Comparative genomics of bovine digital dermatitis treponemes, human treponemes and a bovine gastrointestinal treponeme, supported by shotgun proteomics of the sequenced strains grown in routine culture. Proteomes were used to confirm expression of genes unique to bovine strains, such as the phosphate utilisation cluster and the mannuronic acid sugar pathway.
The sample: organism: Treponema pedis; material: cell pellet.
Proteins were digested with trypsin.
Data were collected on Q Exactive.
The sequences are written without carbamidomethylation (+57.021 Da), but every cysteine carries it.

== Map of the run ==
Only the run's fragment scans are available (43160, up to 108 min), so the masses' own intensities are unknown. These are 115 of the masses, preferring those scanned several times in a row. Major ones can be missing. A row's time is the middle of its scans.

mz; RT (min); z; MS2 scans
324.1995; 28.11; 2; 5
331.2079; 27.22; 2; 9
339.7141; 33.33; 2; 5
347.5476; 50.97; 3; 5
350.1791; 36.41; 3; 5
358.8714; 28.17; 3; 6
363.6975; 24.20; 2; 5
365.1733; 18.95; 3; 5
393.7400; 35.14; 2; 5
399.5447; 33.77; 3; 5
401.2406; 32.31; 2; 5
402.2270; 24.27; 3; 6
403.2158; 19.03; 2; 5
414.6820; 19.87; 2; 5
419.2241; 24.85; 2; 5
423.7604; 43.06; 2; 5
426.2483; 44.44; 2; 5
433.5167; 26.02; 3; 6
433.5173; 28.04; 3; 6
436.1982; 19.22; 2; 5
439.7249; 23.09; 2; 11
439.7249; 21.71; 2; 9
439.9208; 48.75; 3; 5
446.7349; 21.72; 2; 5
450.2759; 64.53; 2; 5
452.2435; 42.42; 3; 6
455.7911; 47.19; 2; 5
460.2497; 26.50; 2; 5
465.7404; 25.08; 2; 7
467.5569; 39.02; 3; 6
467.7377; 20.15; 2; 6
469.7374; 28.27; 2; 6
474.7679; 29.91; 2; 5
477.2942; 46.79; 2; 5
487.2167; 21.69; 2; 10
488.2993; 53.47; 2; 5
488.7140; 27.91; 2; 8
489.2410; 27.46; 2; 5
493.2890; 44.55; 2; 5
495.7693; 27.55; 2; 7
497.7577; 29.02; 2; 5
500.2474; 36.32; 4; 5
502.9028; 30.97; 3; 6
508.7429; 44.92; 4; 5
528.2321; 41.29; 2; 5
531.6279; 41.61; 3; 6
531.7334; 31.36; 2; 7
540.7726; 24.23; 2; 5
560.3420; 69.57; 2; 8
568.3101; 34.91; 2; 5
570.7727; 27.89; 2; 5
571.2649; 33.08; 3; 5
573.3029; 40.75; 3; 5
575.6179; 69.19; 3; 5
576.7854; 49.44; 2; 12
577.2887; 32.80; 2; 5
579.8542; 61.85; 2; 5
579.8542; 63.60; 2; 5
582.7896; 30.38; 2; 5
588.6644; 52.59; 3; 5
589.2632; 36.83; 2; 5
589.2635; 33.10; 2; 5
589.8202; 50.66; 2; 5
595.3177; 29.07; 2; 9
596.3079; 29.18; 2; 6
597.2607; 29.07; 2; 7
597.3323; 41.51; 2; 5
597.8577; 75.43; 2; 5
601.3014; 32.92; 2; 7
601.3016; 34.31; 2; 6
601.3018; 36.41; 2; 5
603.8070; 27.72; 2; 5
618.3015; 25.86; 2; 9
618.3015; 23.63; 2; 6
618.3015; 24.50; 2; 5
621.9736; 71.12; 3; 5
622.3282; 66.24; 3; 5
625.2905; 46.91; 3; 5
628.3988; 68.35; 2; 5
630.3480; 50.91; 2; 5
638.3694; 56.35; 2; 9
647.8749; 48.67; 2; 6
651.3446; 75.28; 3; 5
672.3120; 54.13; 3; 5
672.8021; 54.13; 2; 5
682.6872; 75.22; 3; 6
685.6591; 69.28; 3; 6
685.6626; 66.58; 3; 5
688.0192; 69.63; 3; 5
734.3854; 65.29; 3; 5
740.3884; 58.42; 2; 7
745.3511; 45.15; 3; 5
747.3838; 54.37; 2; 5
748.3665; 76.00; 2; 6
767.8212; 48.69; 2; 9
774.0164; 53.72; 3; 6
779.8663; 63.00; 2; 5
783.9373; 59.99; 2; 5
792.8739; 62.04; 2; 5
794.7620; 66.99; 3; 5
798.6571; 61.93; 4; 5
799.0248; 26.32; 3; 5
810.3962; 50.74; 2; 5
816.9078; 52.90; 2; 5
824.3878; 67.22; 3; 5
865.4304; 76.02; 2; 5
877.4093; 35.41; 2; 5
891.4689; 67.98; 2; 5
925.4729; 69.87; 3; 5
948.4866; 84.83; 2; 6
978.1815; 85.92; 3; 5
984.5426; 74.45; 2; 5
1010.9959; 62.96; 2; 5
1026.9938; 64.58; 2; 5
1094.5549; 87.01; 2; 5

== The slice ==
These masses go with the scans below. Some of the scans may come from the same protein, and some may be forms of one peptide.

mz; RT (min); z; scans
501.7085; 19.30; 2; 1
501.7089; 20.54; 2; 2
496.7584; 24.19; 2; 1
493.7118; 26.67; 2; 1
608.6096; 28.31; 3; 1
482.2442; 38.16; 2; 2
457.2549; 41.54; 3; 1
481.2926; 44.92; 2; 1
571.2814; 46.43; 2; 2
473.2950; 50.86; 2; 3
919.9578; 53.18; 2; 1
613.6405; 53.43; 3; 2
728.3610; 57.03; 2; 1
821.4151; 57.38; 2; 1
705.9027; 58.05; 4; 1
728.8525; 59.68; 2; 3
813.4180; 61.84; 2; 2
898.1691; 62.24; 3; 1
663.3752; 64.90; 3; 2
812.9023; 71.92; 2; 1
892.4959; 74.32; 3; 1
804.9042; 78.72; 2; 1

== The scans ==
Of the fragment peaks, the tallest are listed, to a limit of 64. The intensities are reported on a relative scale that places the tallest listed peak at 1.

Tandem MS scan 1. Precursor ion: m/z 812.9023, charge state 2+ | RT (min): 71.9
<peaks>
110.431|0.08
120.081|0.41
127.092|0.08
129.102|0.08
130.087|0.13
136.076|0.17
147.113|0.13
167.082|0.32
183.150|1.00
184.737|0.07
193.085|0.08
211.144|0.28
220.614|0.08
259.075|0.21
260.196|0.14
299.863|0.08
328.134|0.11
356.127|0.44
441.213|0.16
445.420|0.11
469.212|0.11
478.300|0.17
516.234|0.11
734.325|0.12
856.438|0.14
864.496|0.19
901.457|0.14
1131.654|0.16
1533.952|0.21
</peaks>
Labelled peaks: y1 +K at 147.113, y2 +L at 260.196, y4 +AF at 478.300, y8 at 864.496, b2 +[-17.0265]-QM[+15.9949] at 259.075, b3 +P at 356.127, b4 +L at 469.212, y1-H2O at 129.102, y1-NH3 at 130.087, a3 at 328.134, imm. F at 120.081, imm. Y at 136.076
First choice: [-17.0265]-QM[+15.9949]PLYEESGLAFLK [high]
Source protein: M18 family aminopeptidase (TPE_1815, S6A8R5, Treponema pedis)

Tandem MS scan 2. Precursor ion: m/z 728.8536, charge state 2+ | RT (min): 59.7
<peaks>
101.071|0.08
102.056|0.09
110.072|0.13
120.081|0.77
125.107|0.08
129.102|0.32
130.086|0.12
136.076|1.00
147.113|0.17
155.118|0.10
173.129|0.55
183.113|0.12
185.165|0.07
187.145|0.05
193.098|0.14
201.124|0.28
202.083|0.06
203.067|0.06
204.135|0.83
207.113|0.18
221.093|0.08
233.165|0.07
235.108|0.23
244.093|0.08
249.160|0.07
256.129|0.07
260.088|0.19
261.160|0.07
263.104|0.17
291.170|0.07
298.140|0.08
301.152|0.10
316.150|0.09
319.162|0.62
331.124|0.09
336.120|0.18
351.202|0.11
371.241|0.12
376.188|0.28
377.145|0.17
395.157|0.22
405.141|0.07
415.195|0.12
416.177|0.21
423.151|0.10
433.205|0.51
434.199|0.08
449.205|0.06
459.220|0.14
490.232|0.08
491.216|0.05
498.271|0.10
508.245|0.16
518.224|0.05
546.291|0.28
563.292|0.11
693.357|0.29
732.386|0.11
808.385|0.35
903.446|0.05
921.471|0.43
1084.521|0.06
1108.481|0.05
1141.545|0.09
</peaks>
Labelled peaks: y1 +K at 147.113, y2 +G at 204.135, y3 +N[+0.9840] at 319.162, y4 +N at 433.205, y5 +L at 546.291, y6 +F at 693.357, y7 +D at 808.385, y8 +L at 921.471, y10 +GY at 1141.545, b2 +LS at 201.124, b3 +D at 316.150, y1-H2O at 129.102, y1-NH3 at 130.086, y3-H2O at 301.152, y4-H2O at 415.195, y4-NH3 at 416.177, b2-H2O at 183.113, b3-H2O at 298.140, b5-H2O at 518.224, a2 at 173.129, int. GY-CO at 193.098, int. SD at 203.067, int. GY at 221.093, int. FL-CO at 233.165, int. DF-CO at 235.108, int. SDG at 260.088, int. FL at 261.160, int. DF at 263.104, int. DGY at 336.120, int. LDF at 376.188, int. SDGY at 423.151, int. DGYL at 449.205, int. DFLN at 490.232, imm. F at 120.081, imm. Y at 136.076
First choice: LSDGYLDFLNN[+0.9840]GK [high]
Source protein: M18 family aminopeptidase (TPE_1815, S6A8R5, Treponema pedis)

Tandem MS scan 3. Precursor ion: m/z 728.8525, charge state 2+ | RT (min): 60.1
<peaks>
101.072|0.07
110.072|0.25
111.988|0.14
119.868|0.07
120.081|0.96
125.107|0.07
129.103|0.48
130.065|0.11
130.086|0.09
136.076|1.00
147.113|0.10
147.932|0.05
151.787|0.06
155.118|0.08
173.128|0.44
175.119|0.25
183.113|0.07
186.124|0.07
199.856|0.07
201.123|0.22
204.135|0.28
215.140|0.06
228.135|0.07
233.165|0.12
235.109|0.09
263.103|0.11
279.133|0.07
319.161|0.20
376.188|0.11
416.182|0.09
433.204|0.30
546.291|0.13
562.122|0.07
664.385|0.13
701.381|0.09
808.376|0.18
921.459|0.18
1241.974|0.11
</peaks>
The same precursor as scan 2 and at about the same time. The peaks in common include scan 2's b2, y1, y2, y3, y4, y5, y7 and y8.
Labelled peaks: y1 +K at 147.113, y2 +G at 204.135, y3 +N[+0.9840] at 319.161, y4 +N at 433.204, y5 +L at 546.291, y7 +DF at 808.376, y8 +L at 921.459, b2 +LS at 201.123, y1-H2O at 129.103, y1-NH3 at 130.086, y2-H2O at 186.124, y4-NH3 at 416.182, b2-H2O at 183.113, a2 at 173.128, int. LN at 228.135, int. DF-CO at 235.109, int. DF at 263.103, int. LDF at 376.188, imm. F at 120.081, imm. Y at 136.076
First choice: LSDGYLDFLNN[+0.9840]GK [high]
Source protein: M18 family aminopeptidase (TPE_1815, S6A8R5, Treponema pedis)

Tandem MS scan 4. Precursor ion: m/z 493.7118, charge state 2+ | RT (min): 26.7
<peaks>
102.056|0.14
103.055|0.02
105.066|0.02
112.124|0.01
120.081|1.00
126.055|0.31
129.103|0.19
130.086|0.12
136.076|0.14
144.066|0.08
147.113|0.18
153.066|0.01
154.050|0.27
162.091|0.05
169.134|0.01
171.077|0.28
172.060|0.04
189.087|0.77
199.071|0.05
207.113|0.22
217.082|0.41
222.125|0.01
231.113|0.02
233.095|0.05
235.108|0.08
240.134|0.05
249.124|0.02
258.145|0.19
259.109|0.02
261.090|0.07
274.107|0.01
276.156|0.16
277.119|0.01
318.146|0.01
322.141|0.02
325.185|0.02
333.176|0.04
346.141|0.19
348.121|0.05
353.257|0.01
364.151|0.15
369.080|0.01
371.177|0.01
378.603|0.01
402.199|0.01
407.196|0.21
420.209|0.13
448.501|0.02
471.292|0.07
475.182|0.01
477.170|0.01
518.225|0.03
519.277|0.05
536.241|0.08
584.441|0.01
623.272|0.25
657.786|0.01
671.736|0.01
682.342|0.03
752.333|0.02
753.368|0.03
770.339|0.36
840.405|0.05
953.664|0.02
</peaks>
Labelled peaks: y1 +K at 147.113, y2 +E at 276.156, y3 +M at 407.196, y4 +E at 536.241, y5 +S at 623.272, y6 +F at 770.339, b2 +SE at 217.082, b3 +F at 364.151, y1-H2O at 129.103, y1-NH3 at 130.086, y2-H2O at 258.145, y4-H2O at 518.225, y6-H2O at 752.333, b2-H2O at 199.071, b3-H2O at 346.141, a2 at 189.087, int. EM-CO at 233.095, int. EF-CO at 249.124, int. EF-H2O at 259.109, int. EM at 261.090, int. EF at 277.119, int. SEM at 348.121, imm. E at 102.056, imm. F at 120.081
First choice: SEFSEMEK [high]
Source protein: M18 family aminopeptidase (TPE_1815, S6A8R5, Treponema pedis)
Probably co-isolated: FSAYVSGEK, 2+, precursor 494.24. Ions: b2 at 235.108, y3 at 333.176, y4 at 420.209, y5 at 519.277, y6 at 682.342

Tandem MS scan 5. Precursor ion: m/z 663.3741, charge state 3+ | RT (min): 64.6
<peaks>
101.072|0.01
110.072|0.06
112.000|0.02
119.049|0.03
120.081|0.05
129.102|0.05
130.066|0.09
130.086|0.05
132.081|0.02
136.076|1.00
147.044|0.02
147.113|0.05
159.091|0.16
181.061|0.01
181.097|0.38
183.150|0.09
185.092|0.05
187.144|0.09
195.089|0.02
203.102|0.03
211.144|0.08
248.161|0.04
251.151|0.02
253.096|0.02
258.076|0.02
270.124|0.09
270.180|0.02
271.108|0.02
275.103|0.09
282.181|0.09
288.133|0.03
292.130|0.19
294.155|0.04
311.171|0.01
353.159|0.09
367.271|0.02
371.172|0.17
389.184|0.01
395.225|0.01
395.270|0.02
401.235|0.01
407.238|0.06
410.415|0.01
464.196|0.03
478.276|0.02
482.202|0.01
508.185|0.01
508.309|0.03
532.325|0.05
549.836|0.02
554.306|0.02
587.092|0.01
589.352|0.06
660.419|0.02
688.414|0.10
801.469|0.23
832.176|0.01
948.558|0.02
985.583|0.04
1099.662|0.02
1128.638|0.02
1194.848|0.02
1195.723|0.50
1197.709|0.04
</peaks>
Labelled peaks: y1 +K at 147.113, y2 +T at 248.161, y3 +F at 395.225, y4 +I at 508.309, y7 +HGV at 801.469, y7++ at 401.235, y9 +AI at 985.583, y10++ +L at 549.836, y11 +P at 1195.723, b2 +YQ at 292.130, y1-H2O at 129.102, y1-NH3 at 130.086, b2-NH3 at 275.103, int. IP-CO at 183.150, int. TT-H2O at 185.092, int. HG at 195.089, int. TT at 203.102, int. IP at 211.144, int. IH at 251.151, int. WT-H2O at 270.124, int. GVI at 270.180, int. PLA at 282.181, int. WT at 288.133, int. HGV at 294.155, int. WTT-H2O at 371.172, int. WTT at 389.184, int. IHGV at 407.238, int. PLAIH at 532.325, imm. Q at 101.072, imm. H at 110.072, imm. F at 120.081, imm. Y at 136.076, imm. W at 159.091
First choice: YQWTTIPLAIHGVIFTK [high]
Source protein: M18 family aminopeptidase (TPE_1815, S6A8R5, Treponema pedis)

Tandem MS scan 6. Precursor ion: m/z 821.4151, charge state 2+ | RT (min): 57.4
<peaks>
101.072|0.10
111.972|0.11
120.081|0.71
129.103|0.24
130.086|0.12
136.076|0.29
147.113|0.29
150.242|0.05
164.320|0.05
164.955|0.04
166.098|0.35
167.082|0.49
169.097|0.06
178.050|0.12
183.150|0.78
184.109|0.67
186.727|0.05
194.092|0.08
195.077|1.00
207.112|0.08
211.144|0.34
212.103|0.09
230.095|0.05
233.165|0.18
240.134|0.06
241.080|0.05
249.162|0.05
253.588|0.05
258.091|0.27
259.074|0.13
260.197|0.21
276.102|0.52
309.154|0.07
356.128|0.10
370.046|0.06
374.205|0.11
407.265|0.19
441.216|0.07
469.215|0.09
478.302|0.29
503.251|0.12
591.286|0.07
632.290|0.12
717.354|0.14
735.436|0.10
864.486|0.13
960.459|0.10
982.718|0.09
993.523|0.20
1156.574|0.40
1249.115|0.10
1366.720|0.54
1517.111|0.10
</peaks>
Relative to scan 1, this peptide measures about 17.03 Da heavier. Shared peaks include that scan's y1, y2, y4 and y8. Moved by the same mass: that scan's b2 to 276.102.
Labelled peaks: y1 +K at 147.113, y2 +L at 260.197, y3 +F at 407.265, y4 +A at 478.302, y7 +SGL at 735.436, y8 +E at 864.486, y9 +E at 993.523, y10 +Y at 1156.574, y12 +PL at 1366.720, b2 +QM[+15.9949] at 276.102, y1-H2O at 129.103, y1-NH3 at 130.086, b2-CH4SO at 212.103, b2-H2O at 258.091, b2-NH3 at 259.074, b3-CH4SO at 309.154, b3-NH3 at 356.128, b4-NH3 at 469.215, a1 at 101.072, int. PL-CO at 183.150, int. PL at 211.144, int. PLY at 374.205, int. PLYE at 503.251, int. PLYEE at 632.290, imm. F at 120.081, imm. Y at 136.076
First choice: QM[+15.9949]PLYEESGLAFLK [high]
Source protein: M18 family aminopeptidase (TPE_1815, S6A8R5, Treponema pedis)

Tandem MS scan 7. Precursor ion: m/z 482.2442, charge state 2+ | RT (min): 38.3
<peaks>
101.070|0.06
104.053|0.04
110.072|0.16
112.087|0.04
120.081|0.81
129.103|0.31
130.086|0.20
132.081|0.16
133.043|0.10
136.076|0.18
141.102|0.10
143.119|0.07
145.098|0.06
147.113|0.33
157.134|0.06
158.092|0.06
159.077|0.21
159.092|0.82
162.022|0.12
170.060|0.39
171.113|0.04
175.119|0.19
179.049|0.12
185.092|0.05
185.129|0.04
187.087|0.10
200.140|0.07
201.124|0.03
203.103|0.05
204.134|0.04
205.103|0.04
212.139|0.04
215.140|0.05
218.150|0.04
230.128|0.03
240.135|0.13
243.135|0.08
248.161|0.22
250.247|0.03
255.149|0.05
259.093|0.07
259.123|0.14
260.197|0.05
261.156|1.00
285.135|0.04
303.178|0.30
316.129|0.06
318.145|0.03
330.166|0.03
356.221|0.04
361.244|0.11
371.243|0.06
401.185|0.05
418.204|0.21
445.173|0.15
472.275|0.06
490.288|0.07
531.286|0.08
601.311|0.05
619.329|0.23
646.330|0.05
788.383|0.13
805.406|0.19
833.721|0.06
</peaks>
Labelled peaks: y1 +K at 147.113, y2 +T at 248.161, y3 +L at 361.244, y4 +E at 490.288, y5 +E at 619.329, y6 +W at 805.406, b2 +SA at 159.077, y1-H2O at 129.103, y1-NH3 at 130.086, y4-H2O at 472.275, y5-H2O at 601.311, y6-NH3 at 788.383, int. WEE at 445.173, imm. W at 159.092
First choice: SAWEELTK [high]
Source protein: M18 family aminopeptidase (TPE_1815, S6A8R5, Treponema pedis)

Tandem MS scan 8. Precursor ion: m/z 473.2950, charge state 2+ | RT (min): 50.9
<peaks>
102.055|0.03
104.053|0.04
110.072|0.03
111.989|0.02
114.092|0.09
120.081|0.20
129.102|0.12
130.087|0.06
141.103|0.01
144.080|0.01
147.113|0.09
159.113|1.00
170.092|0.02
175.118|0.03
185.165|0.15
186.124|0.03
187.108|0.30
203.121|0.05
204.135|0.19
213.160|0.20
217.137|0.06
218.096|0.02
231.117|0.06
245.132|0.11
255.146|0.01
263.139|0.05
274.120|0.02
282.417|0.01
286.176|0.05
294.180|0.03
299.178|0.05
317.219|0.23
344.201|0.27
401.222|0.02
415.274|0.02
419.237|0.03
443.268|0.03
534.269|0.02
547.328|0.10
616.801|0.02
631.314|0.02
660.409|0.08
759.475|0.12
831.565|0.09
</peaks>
Labelled peaks: y1 +K at 147.113, y2 +G at 204.135, y3 +L at 317.219, y5 +MV at 547.328, y6 +L at 660.409, y7 +V at 759.475, b2 +SV at 187.108, b3 +V at 286.176, y1-H2O at 129.102, y1-NH3 at 130.087, y2-H2O at 186.124, a2 at 159.113, int. VL-CO at 185.165, int. MV-CO at 203.121, int. VL at 213.160, int. LM-CO at 217.137, int. MV at 231.117, int. LM at 245.132, int. VLM at 344.201, int. MVLG at 401.222, int. VVLM at 443.268, imm. M at 104.053
First choice: SVVLMVLGK [high]
Source protein: M18 family aminopeptidase (TPE_1815, S6A8R5, Treponema pedis)

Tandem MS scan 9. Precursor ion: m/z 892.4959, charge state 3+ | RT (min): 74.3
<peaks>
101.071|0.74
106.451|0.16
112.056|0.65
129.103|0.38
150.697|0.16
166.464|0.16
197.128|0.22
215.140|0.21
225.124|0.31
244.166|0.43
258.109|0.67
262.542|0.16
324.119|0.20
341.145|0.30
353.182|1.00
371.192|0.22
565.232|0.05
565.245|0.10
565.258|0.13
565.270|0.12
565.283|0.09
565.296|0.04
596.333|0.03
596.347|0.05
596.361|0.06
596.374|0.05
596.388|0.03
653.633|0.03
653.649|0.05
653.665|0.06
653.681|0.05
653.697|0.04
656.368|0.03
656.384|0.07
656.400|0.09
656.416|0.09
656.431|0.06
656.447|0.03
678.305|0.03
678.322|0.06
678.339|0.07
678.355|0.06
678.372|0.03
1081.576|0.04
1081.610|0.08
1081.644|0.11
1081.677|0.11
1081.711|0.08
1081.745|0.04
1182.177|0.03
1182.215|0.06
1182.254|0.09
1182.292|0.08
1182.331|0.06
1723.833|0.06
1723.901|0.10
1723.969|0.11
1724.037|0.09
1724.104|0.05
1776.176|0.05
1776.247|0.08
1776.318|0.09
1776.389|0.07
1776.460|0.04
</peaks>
Labelled peaks: y2 +PK at 244.166, y6 at 656.416, y10 at 1081.677, b2 +[-17.0265]-QL at 225.124, b3 +Q at 353.182, y1-H2O at 129.103, b5-H2O at 565.258, b6-H2O at 678.339, a2 at 197.128, int. AEG at 258.109, int. LQE at 371.192, imm. Q at 101.071
First choice: [-17.0265]-QLQETLAEGITGEQLNVLVGNIKPK [low]
Source protein: M18 family aminopeptidase (TPE_1815, S6A8R5, Treponema pedis), if the peptide is right

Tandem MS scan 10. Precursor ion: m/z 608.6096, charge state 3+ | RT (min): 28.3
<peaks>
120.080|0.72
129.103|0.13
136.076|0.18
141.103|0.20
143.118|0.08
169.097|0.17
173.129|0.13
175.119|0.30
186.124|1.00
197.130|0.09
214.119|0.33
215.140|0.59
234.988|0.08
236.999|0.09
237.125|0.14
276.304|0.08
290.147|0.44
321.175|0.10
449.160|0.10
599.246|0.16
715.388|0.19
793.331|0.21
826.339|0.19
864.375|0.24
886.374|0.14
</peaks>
Labelled peaks: y1 +R at 175.119, y2 +D at 290.147, y5 +GHD at 599.246, y7 +GH at 793.331, y8 +A at 864.375, b2 +NV at 214.119, a2 at 186.124
First choice: NVGLDNSM[+15.9949]IAGHGHDDR [fairly high]
Source protein: M18 family aminopeptidase (TPE_1815, S6A8R5, Treponema pedis)

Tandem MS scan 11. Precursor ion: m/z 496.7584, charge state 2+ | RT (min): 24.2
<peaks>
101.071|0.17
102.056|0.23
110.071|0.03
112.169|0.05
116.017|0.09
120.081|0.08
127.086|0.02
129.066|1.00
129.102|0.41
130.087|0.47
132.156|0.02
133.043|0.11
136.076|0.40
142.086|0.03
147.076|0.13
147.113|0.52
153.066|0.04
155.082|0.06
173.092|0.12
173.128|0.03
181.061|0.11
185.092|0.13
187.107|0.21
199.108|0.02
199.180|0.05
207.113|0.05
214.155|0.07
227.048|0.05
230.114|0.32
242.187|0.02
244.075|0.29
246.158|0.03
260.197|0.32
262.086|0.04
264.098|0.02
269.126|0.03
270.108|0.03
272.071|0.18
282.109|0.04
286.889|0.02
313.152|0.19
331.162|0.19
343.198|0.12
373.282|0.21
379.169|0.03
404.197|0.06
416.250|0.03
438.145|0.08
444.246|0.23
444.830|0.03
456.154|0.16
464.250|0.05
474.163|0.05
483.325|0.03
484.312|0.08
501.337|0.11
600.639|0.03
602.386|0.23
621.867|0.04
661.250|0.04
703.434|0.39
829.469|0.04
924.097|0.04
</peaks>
Labelled peaks: y1 +K at 147.113, y2 +I at 260.197, y3 +I at 373.282, y4 +Q at 501.337, y5 +T at 602.386, y6 +T at 703.434, y1-H2O at 129.102, y1-NH3 at 130.087, y2-H2O at 242.187, y4-H2O at 483.325, y4-NH3 at 484.312, b2-H2O at 272.071, b4-H2O at 474.163, a1 at 102.056, a2 at 262.086, int. TTQ-H2O at 313.152, int. TTQ at 331.162, int. TQI at 343.198, int. TTQI at 444.246, imm. Q at 101.071, imm. C(cam) at 133.043
First choice: ECTTQIIK [high]
Source protein: M18 family aminopeptidase (TPE_1815, S6A8R5, Treponema pedis)

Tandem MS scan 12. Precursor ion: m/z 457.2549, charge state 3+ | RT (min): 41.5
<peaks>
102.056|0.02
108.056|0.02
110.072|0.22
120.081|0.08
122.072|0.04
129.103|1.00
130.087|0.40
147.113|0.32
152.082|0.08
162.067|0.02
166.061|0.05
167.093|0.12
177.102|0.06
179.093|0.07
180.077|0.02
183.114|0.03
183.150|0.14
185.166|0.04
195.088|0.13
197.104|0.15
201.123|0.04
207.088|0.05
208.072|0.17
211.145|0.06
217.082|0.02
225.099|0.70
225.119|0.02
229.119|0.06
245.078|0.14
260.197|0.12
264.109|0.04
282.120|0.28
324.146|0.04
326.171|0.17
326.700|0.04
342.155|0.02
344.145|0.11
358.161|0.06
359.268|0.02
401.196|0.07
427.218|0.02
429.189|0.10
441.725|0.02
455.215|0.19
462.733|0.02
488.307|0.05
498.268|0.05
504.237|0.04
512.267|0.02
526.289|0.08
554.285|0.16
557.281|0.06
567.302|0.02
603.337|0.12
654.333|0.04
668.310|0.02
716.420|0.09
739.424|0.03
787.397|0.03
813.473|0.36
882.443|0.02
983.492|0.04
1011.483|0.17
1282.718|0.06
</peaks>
Labelled peaks: y1 +K at 147.113, y2 +I at 260.197, y3 +V at 359.268, y4 +E at 488.307, y5 +D at 603.337, y6 +L at 716.420, y7 +P at 813.473, y11 at 1282.718, b2 +SH at 225.099, b3 +G at 282.120, b4 +F at 429.189, b5 +K at 557.281, b6 +P at 654.333, b8 +LD at 882.443, b8++ at 441.725, b9 +E at 1011.483, y1-H2O at 129.103, y1-NH3 at 130.087, b2-H2O at 207.088, b3-H2O at 264.109, a2 at 197.104, a4 at 401.196, a9 at 983.492, int. HG-CO at 167.093, int. PL-CO at 183.150, int. HG at 195.088, int. LD-CO at 201.123, int. PL at 211.145, int. DE-CO at 217.082, int. LD at 229.119, int. DE at 245.078, int. PLD at 326.171, int. HGF at 342.155, int. DEV at 344.145, int. LDE at 358.161, int. PLDE at 455.215, int. PLDEV at 554.285, imm. E at 102.056, imm. H at 110.072, imm. F at 120.081
First choice: SHGFKPLDEVIK [high]
Source protein: M18 family aminopeptidase (TPE_1815, S6A8R5, Treponema pedis)

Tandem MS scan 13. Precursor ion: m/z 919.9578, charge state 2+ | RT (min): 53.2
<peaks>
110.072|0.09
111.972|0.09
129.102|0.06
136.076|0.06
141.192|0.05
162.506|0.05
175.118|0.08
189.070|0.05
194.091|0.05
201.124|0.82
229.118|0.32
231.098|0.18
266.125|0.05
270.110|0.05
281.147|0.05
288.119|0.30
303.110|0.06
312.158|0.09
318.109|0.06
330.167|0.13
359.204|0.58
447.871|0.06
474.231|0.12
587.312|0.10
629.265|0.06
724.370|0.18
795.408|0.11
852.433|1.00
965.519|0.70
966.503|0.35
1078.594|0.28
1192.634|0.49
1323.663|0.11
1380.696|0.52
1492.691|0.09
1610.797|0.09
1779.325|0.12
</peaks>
Labelled peaks: y1 +R at 175.118, y3 +SP at 359.204, y4 +D at 474.231, y5 +I at 587.312, y6 +H at 724.370, y7 +A at 795.408, y8 +G at 852.433, y9 +I at 965.519, y10 +I at 1078.594, y11 +N at 1192.634, y12 +M at 1323.663, y13 +G at 1380.696, y15 +TE at 1610.797, b2 +DI at 229.118, b3 +T at 330.167, b3-H2O at 312.158, b6-H2O at 629.265, a2 at 201.124, int. GM at 189.070, int. TE at 231.098, int. GAH at 266.125, int. TEG-H2O at 270.110, int. TEG at 288.119, int. GMN at 303.110, int. EGM at 318.109, imm. H at 110.072
First choice: DITEGMNIIGAHIDSPR [high]
Source protein: M18 family aminopeptidase (TPE_1815, S6A8R5, Treponema pedis)

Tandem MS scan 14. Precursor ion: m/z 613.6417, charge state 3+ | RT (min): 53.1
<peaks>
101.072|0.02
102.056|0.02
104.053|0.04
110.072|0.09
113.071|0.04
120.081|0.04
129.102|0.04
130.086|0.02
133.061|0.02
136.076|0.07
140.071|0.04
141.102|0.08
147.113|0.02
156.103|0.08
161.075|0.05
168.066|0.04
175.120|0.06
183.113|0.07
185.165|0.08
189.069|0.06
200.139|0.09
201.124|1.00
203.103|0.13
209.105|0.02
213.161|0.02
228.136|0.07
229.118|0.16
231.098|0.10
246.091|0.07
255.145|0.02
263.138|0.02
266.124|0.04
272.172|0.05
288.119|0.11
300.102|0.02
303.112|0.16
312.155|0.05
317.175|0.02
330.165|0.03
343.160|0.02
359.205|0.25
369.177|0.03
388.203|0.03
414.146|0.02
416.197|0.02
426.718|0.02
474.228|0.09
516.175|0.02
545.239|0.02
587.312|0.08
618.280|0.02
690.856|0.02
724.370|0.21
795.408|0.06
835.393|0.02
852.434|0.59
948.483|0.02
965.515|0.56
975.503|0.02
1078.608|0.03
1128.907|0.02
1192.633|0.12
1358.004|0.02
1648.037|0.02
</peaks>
The same neutral mass as scan 13, in a different charge state and at about the same time. Shared peaks include that scan's y4, y5, y6, y7, y8, y9, y10 and y11.
Labelled peaks: y1 +R at 175.120, y2 +P at 272.172, y3 +S at 359.205, y4 +D at 474.228, y5 +I at 587.312, y6 +H at 724.370, y7 +A at 795.408, y8 +G at 852.434, y8++ at 426.718, y9 +I at 965.515, y10 +I at 1078.608, y11 +N at 1192.633, y13++ +GM at 690.856, b2 +DI at 229.118, b3 +T at 330.165, y2-NH3 at 255.145, y8-NH3 at 835.393, y9-NH3 at 948.483, b3-H2O at 312.155, b12-NH3++ at 618.280, a2 at 201.124, int. GM-CO at 161.075, int. GM at 189.069, int. NI-CO at 200.139, int. TE-CO at 203.103, int. AH at 209.105, int. NI at 228.136, int. TE at 231.098, int. MN at 246.091, int. GAH at 266.124, int. TEG at 288.119, int. GMN at 303.112, int. GMNI at 416.197, imm. E at 102.056, imm. M at 104.053, imm. H at 110.072
First choice: DITEGMNIIGAHIDSPR [high]
Source protein: M18 family aminopeptidase (TPE_1815, S6A8R5, Treponema pedis)

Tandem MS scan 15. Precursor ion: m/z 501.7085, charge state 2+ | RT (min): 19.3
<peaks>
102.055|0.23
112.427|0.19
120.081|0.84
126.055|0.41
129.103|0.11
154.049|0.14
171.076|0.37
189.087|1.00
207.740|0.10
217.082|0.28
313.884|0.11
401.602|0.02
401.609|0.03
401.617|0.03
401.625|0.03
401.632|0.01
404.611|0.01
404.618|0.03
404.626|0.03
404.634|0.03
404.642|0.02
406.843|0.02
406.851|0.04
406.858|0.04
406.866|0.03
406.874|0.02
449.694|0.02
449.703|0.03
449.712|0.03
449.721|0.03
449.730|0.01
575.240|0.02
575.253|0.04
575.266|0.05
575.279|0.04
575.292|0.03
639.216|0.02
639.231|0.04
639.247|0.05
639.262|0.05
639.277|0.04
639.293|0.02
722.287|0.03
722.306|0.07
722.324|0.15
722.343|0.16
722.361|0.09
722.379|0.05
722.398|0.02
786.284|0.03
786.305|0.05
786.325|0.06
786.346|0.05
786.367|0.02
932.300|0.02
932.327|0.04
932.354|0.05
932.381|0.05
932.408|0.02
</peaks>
Against scan 4, this peptide measures about 15.99 Da heavier. Shared peaks include scan 4's b2. Moved by the same mass: scan 4's y5 to 639.262, y6 to 786.325.
Labelled peaks: y5 at 639.262, y6 +F at 786.325, b2 +SE at 217.082, y1-H2O at 129.103, y5-CH4SO at 575.266, a2 at 189.087, imm. E at 102.055, imm. F at 120.081
First choice: SEFSEM[+15.9949]EK [medium]
Source protein: M18 family aminopeptidase (TPE_1815, S6A8R5, Treponema pedis), if the peptide is right

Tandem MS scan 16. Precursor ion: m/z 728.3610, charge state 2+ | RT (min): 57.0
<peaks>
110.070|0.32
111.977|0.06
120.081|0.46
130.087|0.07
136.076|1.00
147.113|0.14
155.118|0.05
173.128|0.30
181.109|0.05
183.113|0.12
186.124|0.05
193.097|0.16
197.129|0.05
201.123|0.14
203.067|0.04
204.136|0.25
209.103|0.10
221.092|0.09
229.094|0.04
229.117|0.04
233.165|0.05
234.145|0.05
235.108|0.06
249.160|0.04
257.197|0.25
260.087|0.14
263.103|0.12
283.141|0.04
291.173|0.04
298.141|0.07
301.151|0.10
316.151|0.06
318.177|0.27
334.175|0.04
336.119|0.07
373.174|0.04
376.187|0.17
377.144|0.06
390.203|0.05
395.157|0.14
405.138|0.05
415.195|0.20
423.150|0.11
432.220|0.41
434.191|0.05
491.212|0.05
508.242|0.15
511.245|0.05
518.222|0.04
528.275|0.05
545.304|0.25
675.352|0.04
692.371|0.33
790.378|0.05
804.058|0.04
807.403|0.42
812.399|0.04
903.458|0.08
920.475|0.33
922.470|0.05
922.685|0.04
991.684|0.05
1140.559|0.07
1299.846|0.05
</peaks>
Relative to scan 3, the neutral mass is about 0.98 Da lighter. Recurring here: scan 3's b2, y1 and y2. Shifted by that mass: scan 3's y3 to 318.177, y4 to 432.220, y5 to 545.304, y7 to 807.403, y8 to 920.475.
Labelled peaks: y1 +K at 147.113, y2 +G at 204.136, y3 +N at 318.177, y4 +N at 432.220, y5 +L at 545.304, y6 +F at 692.371, y7 +D at 807.403, y8 +L at 920.475, y10 +GY at 1140.559, b2 +LS at 201.123, b3 +D at 316.151, b4 +G at 373.174, y1-NH3 at 130.087, y2-H2O at 186.124, y3-NH3 at 301.151, y4-NH3 at 415.195, y5-NH3 at 528.275, y6-NH3 at 675.352, y7-NH3 at 790.378, y8-NH3 at 903.458, b2-H2O at 183.113, b3-H2O at 298.141, b5-H2O at 518.222, a2 at 173.128, int. GY-CO at 193.097, int. SD at 203.067, int. GY at 221.092, int. NN at 229.094, int. LD at 229.117, int. DF-CO at 235.108, int. SDG at 260.087, int. DF at 263.103, int. GYL at 334.175, int. DGY at 336.119, int. LDF at 376.187, int. SDGY at 423.150, imm. F at 120.081, imm. Y at 136.076
First choice: LSDGYLDFLNNGK [high]
Source protein: M18 family aminopeptidase (TPE_1815, S6A8R5, Treponema pedis)

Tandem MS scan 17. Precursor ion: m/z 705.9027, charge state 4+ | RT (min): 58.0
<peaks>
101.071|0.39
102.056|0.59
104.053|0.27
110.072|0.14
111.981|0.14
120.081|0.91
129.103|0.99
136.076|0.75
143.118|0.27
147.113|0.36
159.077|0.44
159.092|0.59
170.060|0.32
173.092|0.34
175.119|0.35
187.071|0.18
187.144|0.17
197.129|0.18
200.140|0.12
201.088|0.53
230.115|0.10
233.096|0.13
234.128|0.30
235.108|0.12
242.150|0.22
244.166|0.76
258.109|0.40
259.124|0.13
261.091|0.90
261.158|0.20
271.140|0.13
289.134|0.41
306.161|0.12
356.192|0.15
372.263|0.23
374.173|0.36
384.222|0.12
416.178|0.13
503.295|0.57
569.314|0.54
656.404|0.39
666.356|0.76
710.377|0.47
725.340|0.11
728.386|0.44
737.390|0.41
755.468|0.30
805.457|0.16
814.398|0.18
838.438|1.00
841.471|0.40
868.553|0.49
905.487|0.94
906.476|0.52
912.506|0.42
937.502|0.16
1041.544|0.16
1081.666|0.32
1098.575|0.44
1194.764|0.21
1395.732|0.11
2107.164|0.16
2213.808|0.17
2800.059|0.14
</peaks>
Labelled peaks: y1 +K at 147.113, y2 +P at 244.166, y3 +K at 372.263, y6 +GNI at 656.404, y7 +V at 755.468, y8 +L at 868.553, y10 +NV at 1081.666, y11 +L at 1194.764, y15++ at 805.457, b6 at 728.386, b7 +L at 841.471, b8 +A at 912.506, b9 +E at 1041.544, b10 +G at 1098.575, y1-H2O at 129.103, b2-H2O++ at 120.081, b6-H2O at 710.377, b6-NH3++ at 356.192, int. AEG at 258.109, int. VGN at 271.140, int. LVGN at 384.222, imm. Q at 101.071, imm. E at 102.056
First choice: KQLQETLAEGITGEQLNVLVGNIKPK [high]
Source protein: M18 family aminopeptidase (TPE_1815, S6A8R5, Treponema pedis)

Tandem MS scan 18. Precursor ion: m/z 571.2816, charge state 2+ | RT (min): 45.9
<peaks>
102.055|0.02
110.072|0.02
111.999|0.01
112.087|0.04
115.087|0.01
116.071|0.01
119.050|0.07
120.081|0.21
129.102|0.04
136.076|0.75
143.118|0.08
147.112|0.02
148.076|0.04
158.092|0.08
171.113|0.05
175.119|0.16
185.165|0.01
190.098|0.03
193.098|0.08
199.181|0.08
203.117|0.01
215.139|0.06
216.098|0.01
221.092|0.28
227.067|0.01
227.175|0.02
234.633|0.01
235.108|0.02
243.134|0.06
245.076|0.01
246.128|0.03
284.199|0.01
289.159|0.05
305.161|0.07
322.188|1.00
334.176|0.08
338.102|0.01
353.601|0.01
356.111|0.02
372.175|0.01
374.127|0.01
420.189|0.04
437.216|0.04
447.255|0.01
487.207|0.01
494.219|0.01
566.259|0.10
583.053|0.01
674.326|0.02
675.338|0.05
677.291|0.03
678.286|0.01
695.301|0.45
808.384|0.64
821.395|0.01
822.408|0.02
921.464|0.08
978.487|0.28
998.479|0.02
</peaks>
Labelled peaks: y1 +R at 175.119, y2 +F at 322.188, y3 +D at 437.216, y4 +E at 566.259, y5 +E at 695.301, y6 +I at 808.384, y7 +I at 921.464, y8 +G at 978.487, b2 +YG at 221.092, b3 +I at 334.176, y1-NH3 at 158.092, y2-NH3 at 305.161, y3-NH3 at 420.189, y5-H2O at 677.291, a2 at 193.098, int. GI-CO at 143.118, int. GI at 171.113, int. II-CO at 199.181, int. IE-CO at 215.139, int. ED-H2O at 227.067, int. II at 227.175, int. IE at 243.134, int. ED at 245.076, int. GII at 284.199, int. IEE at 372.175, int. IEED at 487.207, imm. E at 102.055, imm. R-NH3 at 112.087, imm. F at 120.081, imm. Y at 136.076
First choice: YGIIEEDFR [high]
Source protein: M18 family aminopeptidase (TPE_1815, S6A8R5, Treponema pedis)

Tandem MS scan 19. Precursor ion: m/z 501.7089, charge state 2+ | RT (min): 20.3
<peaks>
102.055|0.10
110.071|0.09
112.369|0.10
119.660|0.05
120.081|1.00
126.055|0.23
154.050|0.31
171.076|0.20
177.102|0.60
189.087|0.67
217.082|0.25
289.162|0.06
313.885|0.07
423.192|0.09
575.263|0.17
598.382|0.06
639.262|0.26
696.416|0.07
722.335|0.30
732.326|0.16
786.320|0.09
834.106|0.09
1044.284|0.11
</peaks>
Compared with scan 4, this peptide measures about 15.99 Da heavier. Recurring here: that scan's b2. Moved by the same mass: scan 4's y3 to 423.192, y5 to 639.262, y6 to 786.320.
Labelled peaks: y3 +M[+15.9949]EK at 423.192, y5 +SE at 639.262, y6 +F at 786.320, b2 +SE at 217.082, y5-CH4SO at 575.263, y6-CH4SO at 722.335, a2 at 189.087, imm. E at 102.055, imm. F at 120.081
First choice: SEFSEM[+15.9949]EK [fairly high]
Source protein: M18 family aminopeptidase (TPE_1815, S6A8R5, Treponema pedis)

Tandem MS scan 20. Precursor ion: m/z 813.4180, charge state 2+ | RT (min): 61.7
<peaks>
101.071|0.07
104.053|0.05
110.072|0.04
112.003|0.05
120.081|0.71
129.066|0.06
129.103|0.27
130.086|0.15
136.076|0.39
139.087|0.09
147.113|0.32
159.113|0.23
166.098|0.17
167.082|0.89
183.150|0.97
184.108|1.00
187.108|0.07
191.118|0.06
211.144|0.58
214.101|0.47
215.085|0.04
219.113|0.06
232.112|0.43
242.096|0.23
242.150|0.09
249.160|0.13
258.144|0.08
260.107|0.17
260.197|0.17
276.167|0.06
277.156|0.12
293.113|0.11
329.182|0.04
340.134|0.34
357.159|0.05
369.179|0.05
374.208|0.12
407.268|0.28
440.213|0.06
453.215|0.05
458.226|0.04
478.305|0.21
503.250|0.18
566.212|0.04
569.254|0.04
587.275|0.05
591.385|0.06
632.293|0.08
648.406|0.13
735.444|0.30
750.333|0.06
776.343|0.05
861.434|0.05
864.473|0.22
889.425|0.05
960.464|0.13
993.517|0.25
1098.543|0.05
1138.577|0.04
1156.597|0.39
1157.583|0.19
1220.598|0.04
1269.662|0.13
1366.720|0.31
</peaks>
Against scan 6, the neutral mass is about 15.99 Da lighter. Recurring here: that scan's y2, y3, y4, y7, y8, y9, y10 and y12. Shifted by that mass: scan 6's b2 to 260.107.
Labelled peaks: y1 +K at 147.113, y2 +L at 260.197, y3 +F at 407.268, y4 +A at 478.305, y5 +L at 591.385, y6 +G at 648.406, y7 +S at 735.444, y8 +E at 864.473, y9 +E at 993.517, y10 +Y at 1156.597, y11 +L at 1269.662, y12 +P at 1366.720, b2 +QM at 260.107, b3 +P at 357.159, y1-H2O at 129.103, y1-NH3 at 130.086, y10-H2O at 1138.577, b2-H2O at 242.096, b3-NH3 at 340.134, b4-NH3 at 453.215, a1 at 101.071, a2 at 232.112, int. PL-CO at 183.150, int. AF-CO at 191.118, int. PL at 211.144, int. AF at 219.113, int. GLA at 242.150, int. LY-CO at 249.160, int. SGL at 258.144, int. LY at 277.156, int. YE at 293.113, int. SGLA at 329.182, int. PLY at 374.208, int. PLYE at 503.250, int. PLYEE at 632.293, imm. M at 104.053, imm. F at 120.081, imm. Y at 136.076
First choice: QMPLYEESGLAFLK [high]
Source protein: M18 family aminopeptidase (TPE_1815, S6A8R5, Treponema pedis)

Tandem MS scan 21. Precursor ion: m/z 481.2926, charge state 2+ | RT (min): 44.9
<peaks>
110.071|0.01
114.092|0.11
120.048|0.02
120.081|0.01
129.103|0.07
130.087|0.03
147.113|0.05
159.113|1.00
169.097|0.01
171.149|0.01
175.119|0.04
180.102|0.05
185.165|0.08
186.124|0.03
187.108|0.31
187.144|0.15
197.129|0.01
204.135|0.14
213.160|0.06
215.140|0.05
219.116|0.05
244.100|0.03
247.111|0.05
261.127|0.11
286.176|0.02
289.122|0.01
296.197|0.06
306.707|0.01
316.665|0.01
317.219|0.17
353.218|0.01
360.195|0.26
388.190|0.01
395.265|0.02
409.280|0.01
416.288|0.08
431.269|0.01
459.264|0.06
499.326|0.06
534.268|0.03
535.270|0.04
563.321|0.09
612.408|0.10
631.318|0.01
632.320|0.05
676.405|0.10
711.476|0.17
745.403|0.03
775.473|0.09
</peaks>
Compared with scan 8, this peptide measures about 16.00 Da heavier. Recurring here: scan 8's b2, b3, y1, y2 and y3. Shifted by that mass: that scan's y5 to 563.321, y6 to 676.405, y7 to 775.473.
Labelled peaks: y1 +K at 147.113, y2 +G at 204.135, y3 +L at 317.219, y4 +V at 416.288, y5 +M[+15.9949] at 563.321, y6 +L at 676.405, y7 +V at 775.473, b2 +SV at 187.108, b3 +V at 286.176, y1-H2O at 129.103, y1-NH3 at 130.087, y2-H2O at 186.124, y5-CH4SO at 499.326, y6-CH4SO at 612.408, y7-CH4SO at 711.476, b2-H2O at 169.097, a2 at 159.113, int. VL-CO at 185.165, int. VL at 213.160, int. M[+15.9949]V-CO at 219.116, int. M[+15.9949]V at 247.111, int. LM[+15.9949] at 261.127, int. VLM[+15.9949] at 360.195, int. VVLM[+15.9949] at 459.264
First choice: SVVLM[+15.9949]VLGK [high]
Source protein: M18 family aminopeptidase (TPE_1815, S6A8R5, Treponema pedis)

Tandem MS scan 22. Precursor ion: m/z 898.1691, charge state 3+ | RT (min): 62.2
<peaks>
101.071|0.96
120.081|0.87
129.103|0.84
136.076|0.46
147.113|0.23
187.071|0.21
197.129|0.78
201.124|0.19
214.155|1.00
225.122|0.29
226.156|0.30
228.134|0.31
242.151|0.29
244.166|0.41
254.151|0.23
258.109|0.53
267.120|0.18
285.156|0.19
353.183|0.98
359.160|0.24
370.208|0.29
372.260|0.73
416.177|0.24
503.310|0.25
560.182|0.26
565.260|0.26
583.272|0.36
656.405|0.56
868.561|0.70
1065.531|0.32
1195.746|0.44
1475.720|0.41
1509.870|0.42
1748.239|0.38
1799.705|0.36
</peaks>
Compared with scan 17, this peptide measures about 128.10 Da lighter. Shared peaks include that scan's y1, y2, y3, y6 and y8.
Labelled peaks: y1 +K at 147.113, y2 +P at 244.166, y3 +K at 372.260, y6 +GNI at 656.405, y8 +LV at 868.561, b2 +QL at 242.151, b3 +Q at 370.208, y1-H2O at 129.103, y2-H2O at 226.156, b2-NH3 at 225.122, b3-NH3 at 353.183, b5-NH3 at 583.272, a1 at 101.071, a2 at 214.155, int. EG at 187.071, int. LN at 228.134, int. QE at 258.109, int. GNI at 285.156, int. TGEQ at 416.177
First choice: QLQETLAEGITGEQLNVLVGNIKPK [fairly high]
Source protein: M18 family aminopeptidase (TPE_1815, S6A8R5, Treponema pedis)

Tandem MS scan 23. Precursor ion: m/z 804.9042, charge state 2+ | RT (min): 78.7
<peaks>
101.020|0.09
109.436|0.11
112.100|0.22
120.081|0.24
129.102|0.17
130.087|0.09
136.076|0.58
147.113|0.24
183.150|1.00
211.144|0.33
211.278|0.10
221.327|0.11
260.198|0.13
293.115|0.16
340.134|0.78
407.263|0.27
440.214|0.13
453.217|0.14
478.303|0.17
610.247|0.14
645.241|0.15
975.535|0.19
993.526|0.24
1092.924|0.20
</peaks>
Compared with scan 1, this peptide measures about 16.00 Da lighter. Recurring here: that scan's y1, y2 and y4. Moved by the same mass: scan 1's b3 to 340.134, b4 to 453.217.
Labelled peaks: y1 +K at 147.113, y2 +L at 260.198, y3 +F at 407.263, y4 +A at 478.303, y9 at 993.526, b3 +[-17.0265]-QMP at 340.134, b4 +L at 453.217, y1-H2O at 129.102, y1-NH3 at 130.087, int. PL-CO at 183.150, int. PL at 211.144, int. YE at 293.115, imm. F at 120.081, imm. Y at 136.076
First choice: [-17.0265]-QMPLYEESGLAFLK [high]
Source protein: M18 family aminopeptidase (TPE_1815, S6A8R5, Treponema pedis)

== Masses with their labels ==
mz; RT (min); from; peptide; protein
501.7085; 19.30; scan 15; SEFSEM[+15.9949]EK (uncertain); M18 family aminopeptidase (S6A8R5), if the peptide is right
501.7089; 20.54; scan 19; SEFSEM[+15.9949]EK; M18 family aminopeptidase (S6A8R5)
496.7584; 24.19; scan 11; ECTTQIIK; M18 family aminopeptidase (S6A8R5)
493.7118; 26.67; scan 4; SEFSEMEK; M18 family aminopeptidase (S6A8R5)
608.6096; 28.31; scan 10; NVGLDNSM[+15.9949]IAGHGHDDR; M18 family aminopeptidase (S6A8R5)
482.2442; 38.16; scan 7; SAWEELTK; M18 family aminopeptidase (S6A8R5)
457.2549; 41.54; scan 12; SHGFKPLDEVIK; M18 family aminopeptidase (S6A8R5)
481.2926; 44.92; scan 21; SVVLM[+15.9949]VLGK; M18 family aminopeptidase (S6A8R5)
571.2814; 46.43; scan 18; YGIIEEDFR; M18 family aminopeptidase (S6A8R5)
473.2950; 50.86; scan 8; SVVLMVLGK; M18 family aminopeptidase (S6A8R5)
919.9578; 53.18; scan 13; DITEGMNIIGAHIDSPR; M18 family aminopeptidase (S6A8R5)
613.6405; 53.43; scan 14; DITEGMNIIGAHIDSPR; M18 family aminopeptidase (S6A8R5)
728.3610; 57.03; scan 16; LSDGYLDFLNNGK; M18 family aminopeptidase (S6A8R5)
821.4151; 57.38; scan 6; QM[+15.9949]PLYEESGLAFLK; M18 family aminopeptidase (S6A8R5)
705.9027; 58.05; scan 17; KQLQETLAEGITGEQLNVLVGNIKPK; M18 family aminopeptidase (S6A8R5)
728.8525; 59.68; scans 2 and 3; LSDGYLDFLNN[+0.9840]GK; M18 family aminopeptidase (S6A8R5)
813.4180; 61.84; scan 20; QMPLYEESGLAFLK; M18 family aminopeptidase (S6A8R5)
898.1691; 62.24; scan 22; QLQETLAEGITGEQLNVLVGNIKPK; M18 family aminopeptidase (S6A8R5)
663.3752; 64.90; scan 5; YQWTTIPLAIHGVIFTK; M18 family aminopeptidase (S6A8R5)
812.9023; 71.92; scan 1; [-17.0265]-QM[+15.9949]PLYEESGLAFLK; M18 family aminopeptidase (S6A8R5)
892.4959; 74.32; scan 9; [-17.0265]-QLQETLAEGITGEQLNVLVGNIKPK (uncertain); M18 family aminopeptidase (S6A8R5), if the peptide is right
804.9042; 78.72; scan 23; [-17.0265]-QMPLYEESGLAFLK; M18 family aminopeptidase (S6A8R5)

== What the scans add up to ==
- Scans 1, 2, 3, 4, 5, 6, 7, 8, 10, 11, 12, 13, 14, 16, 17, 18, 19, 20, 21, 22 and 23: 13 peptides of M18 family aminopeptidase (TPE_1815, S6A8R5, Treponema pedis). These scans cover residues 9-37, 41-48, 52-63, 81-106, 111-124, 134-150, 180-205, 233-241 and 255-271 of its 470 residues. Scans 9 and 15 may belong here too.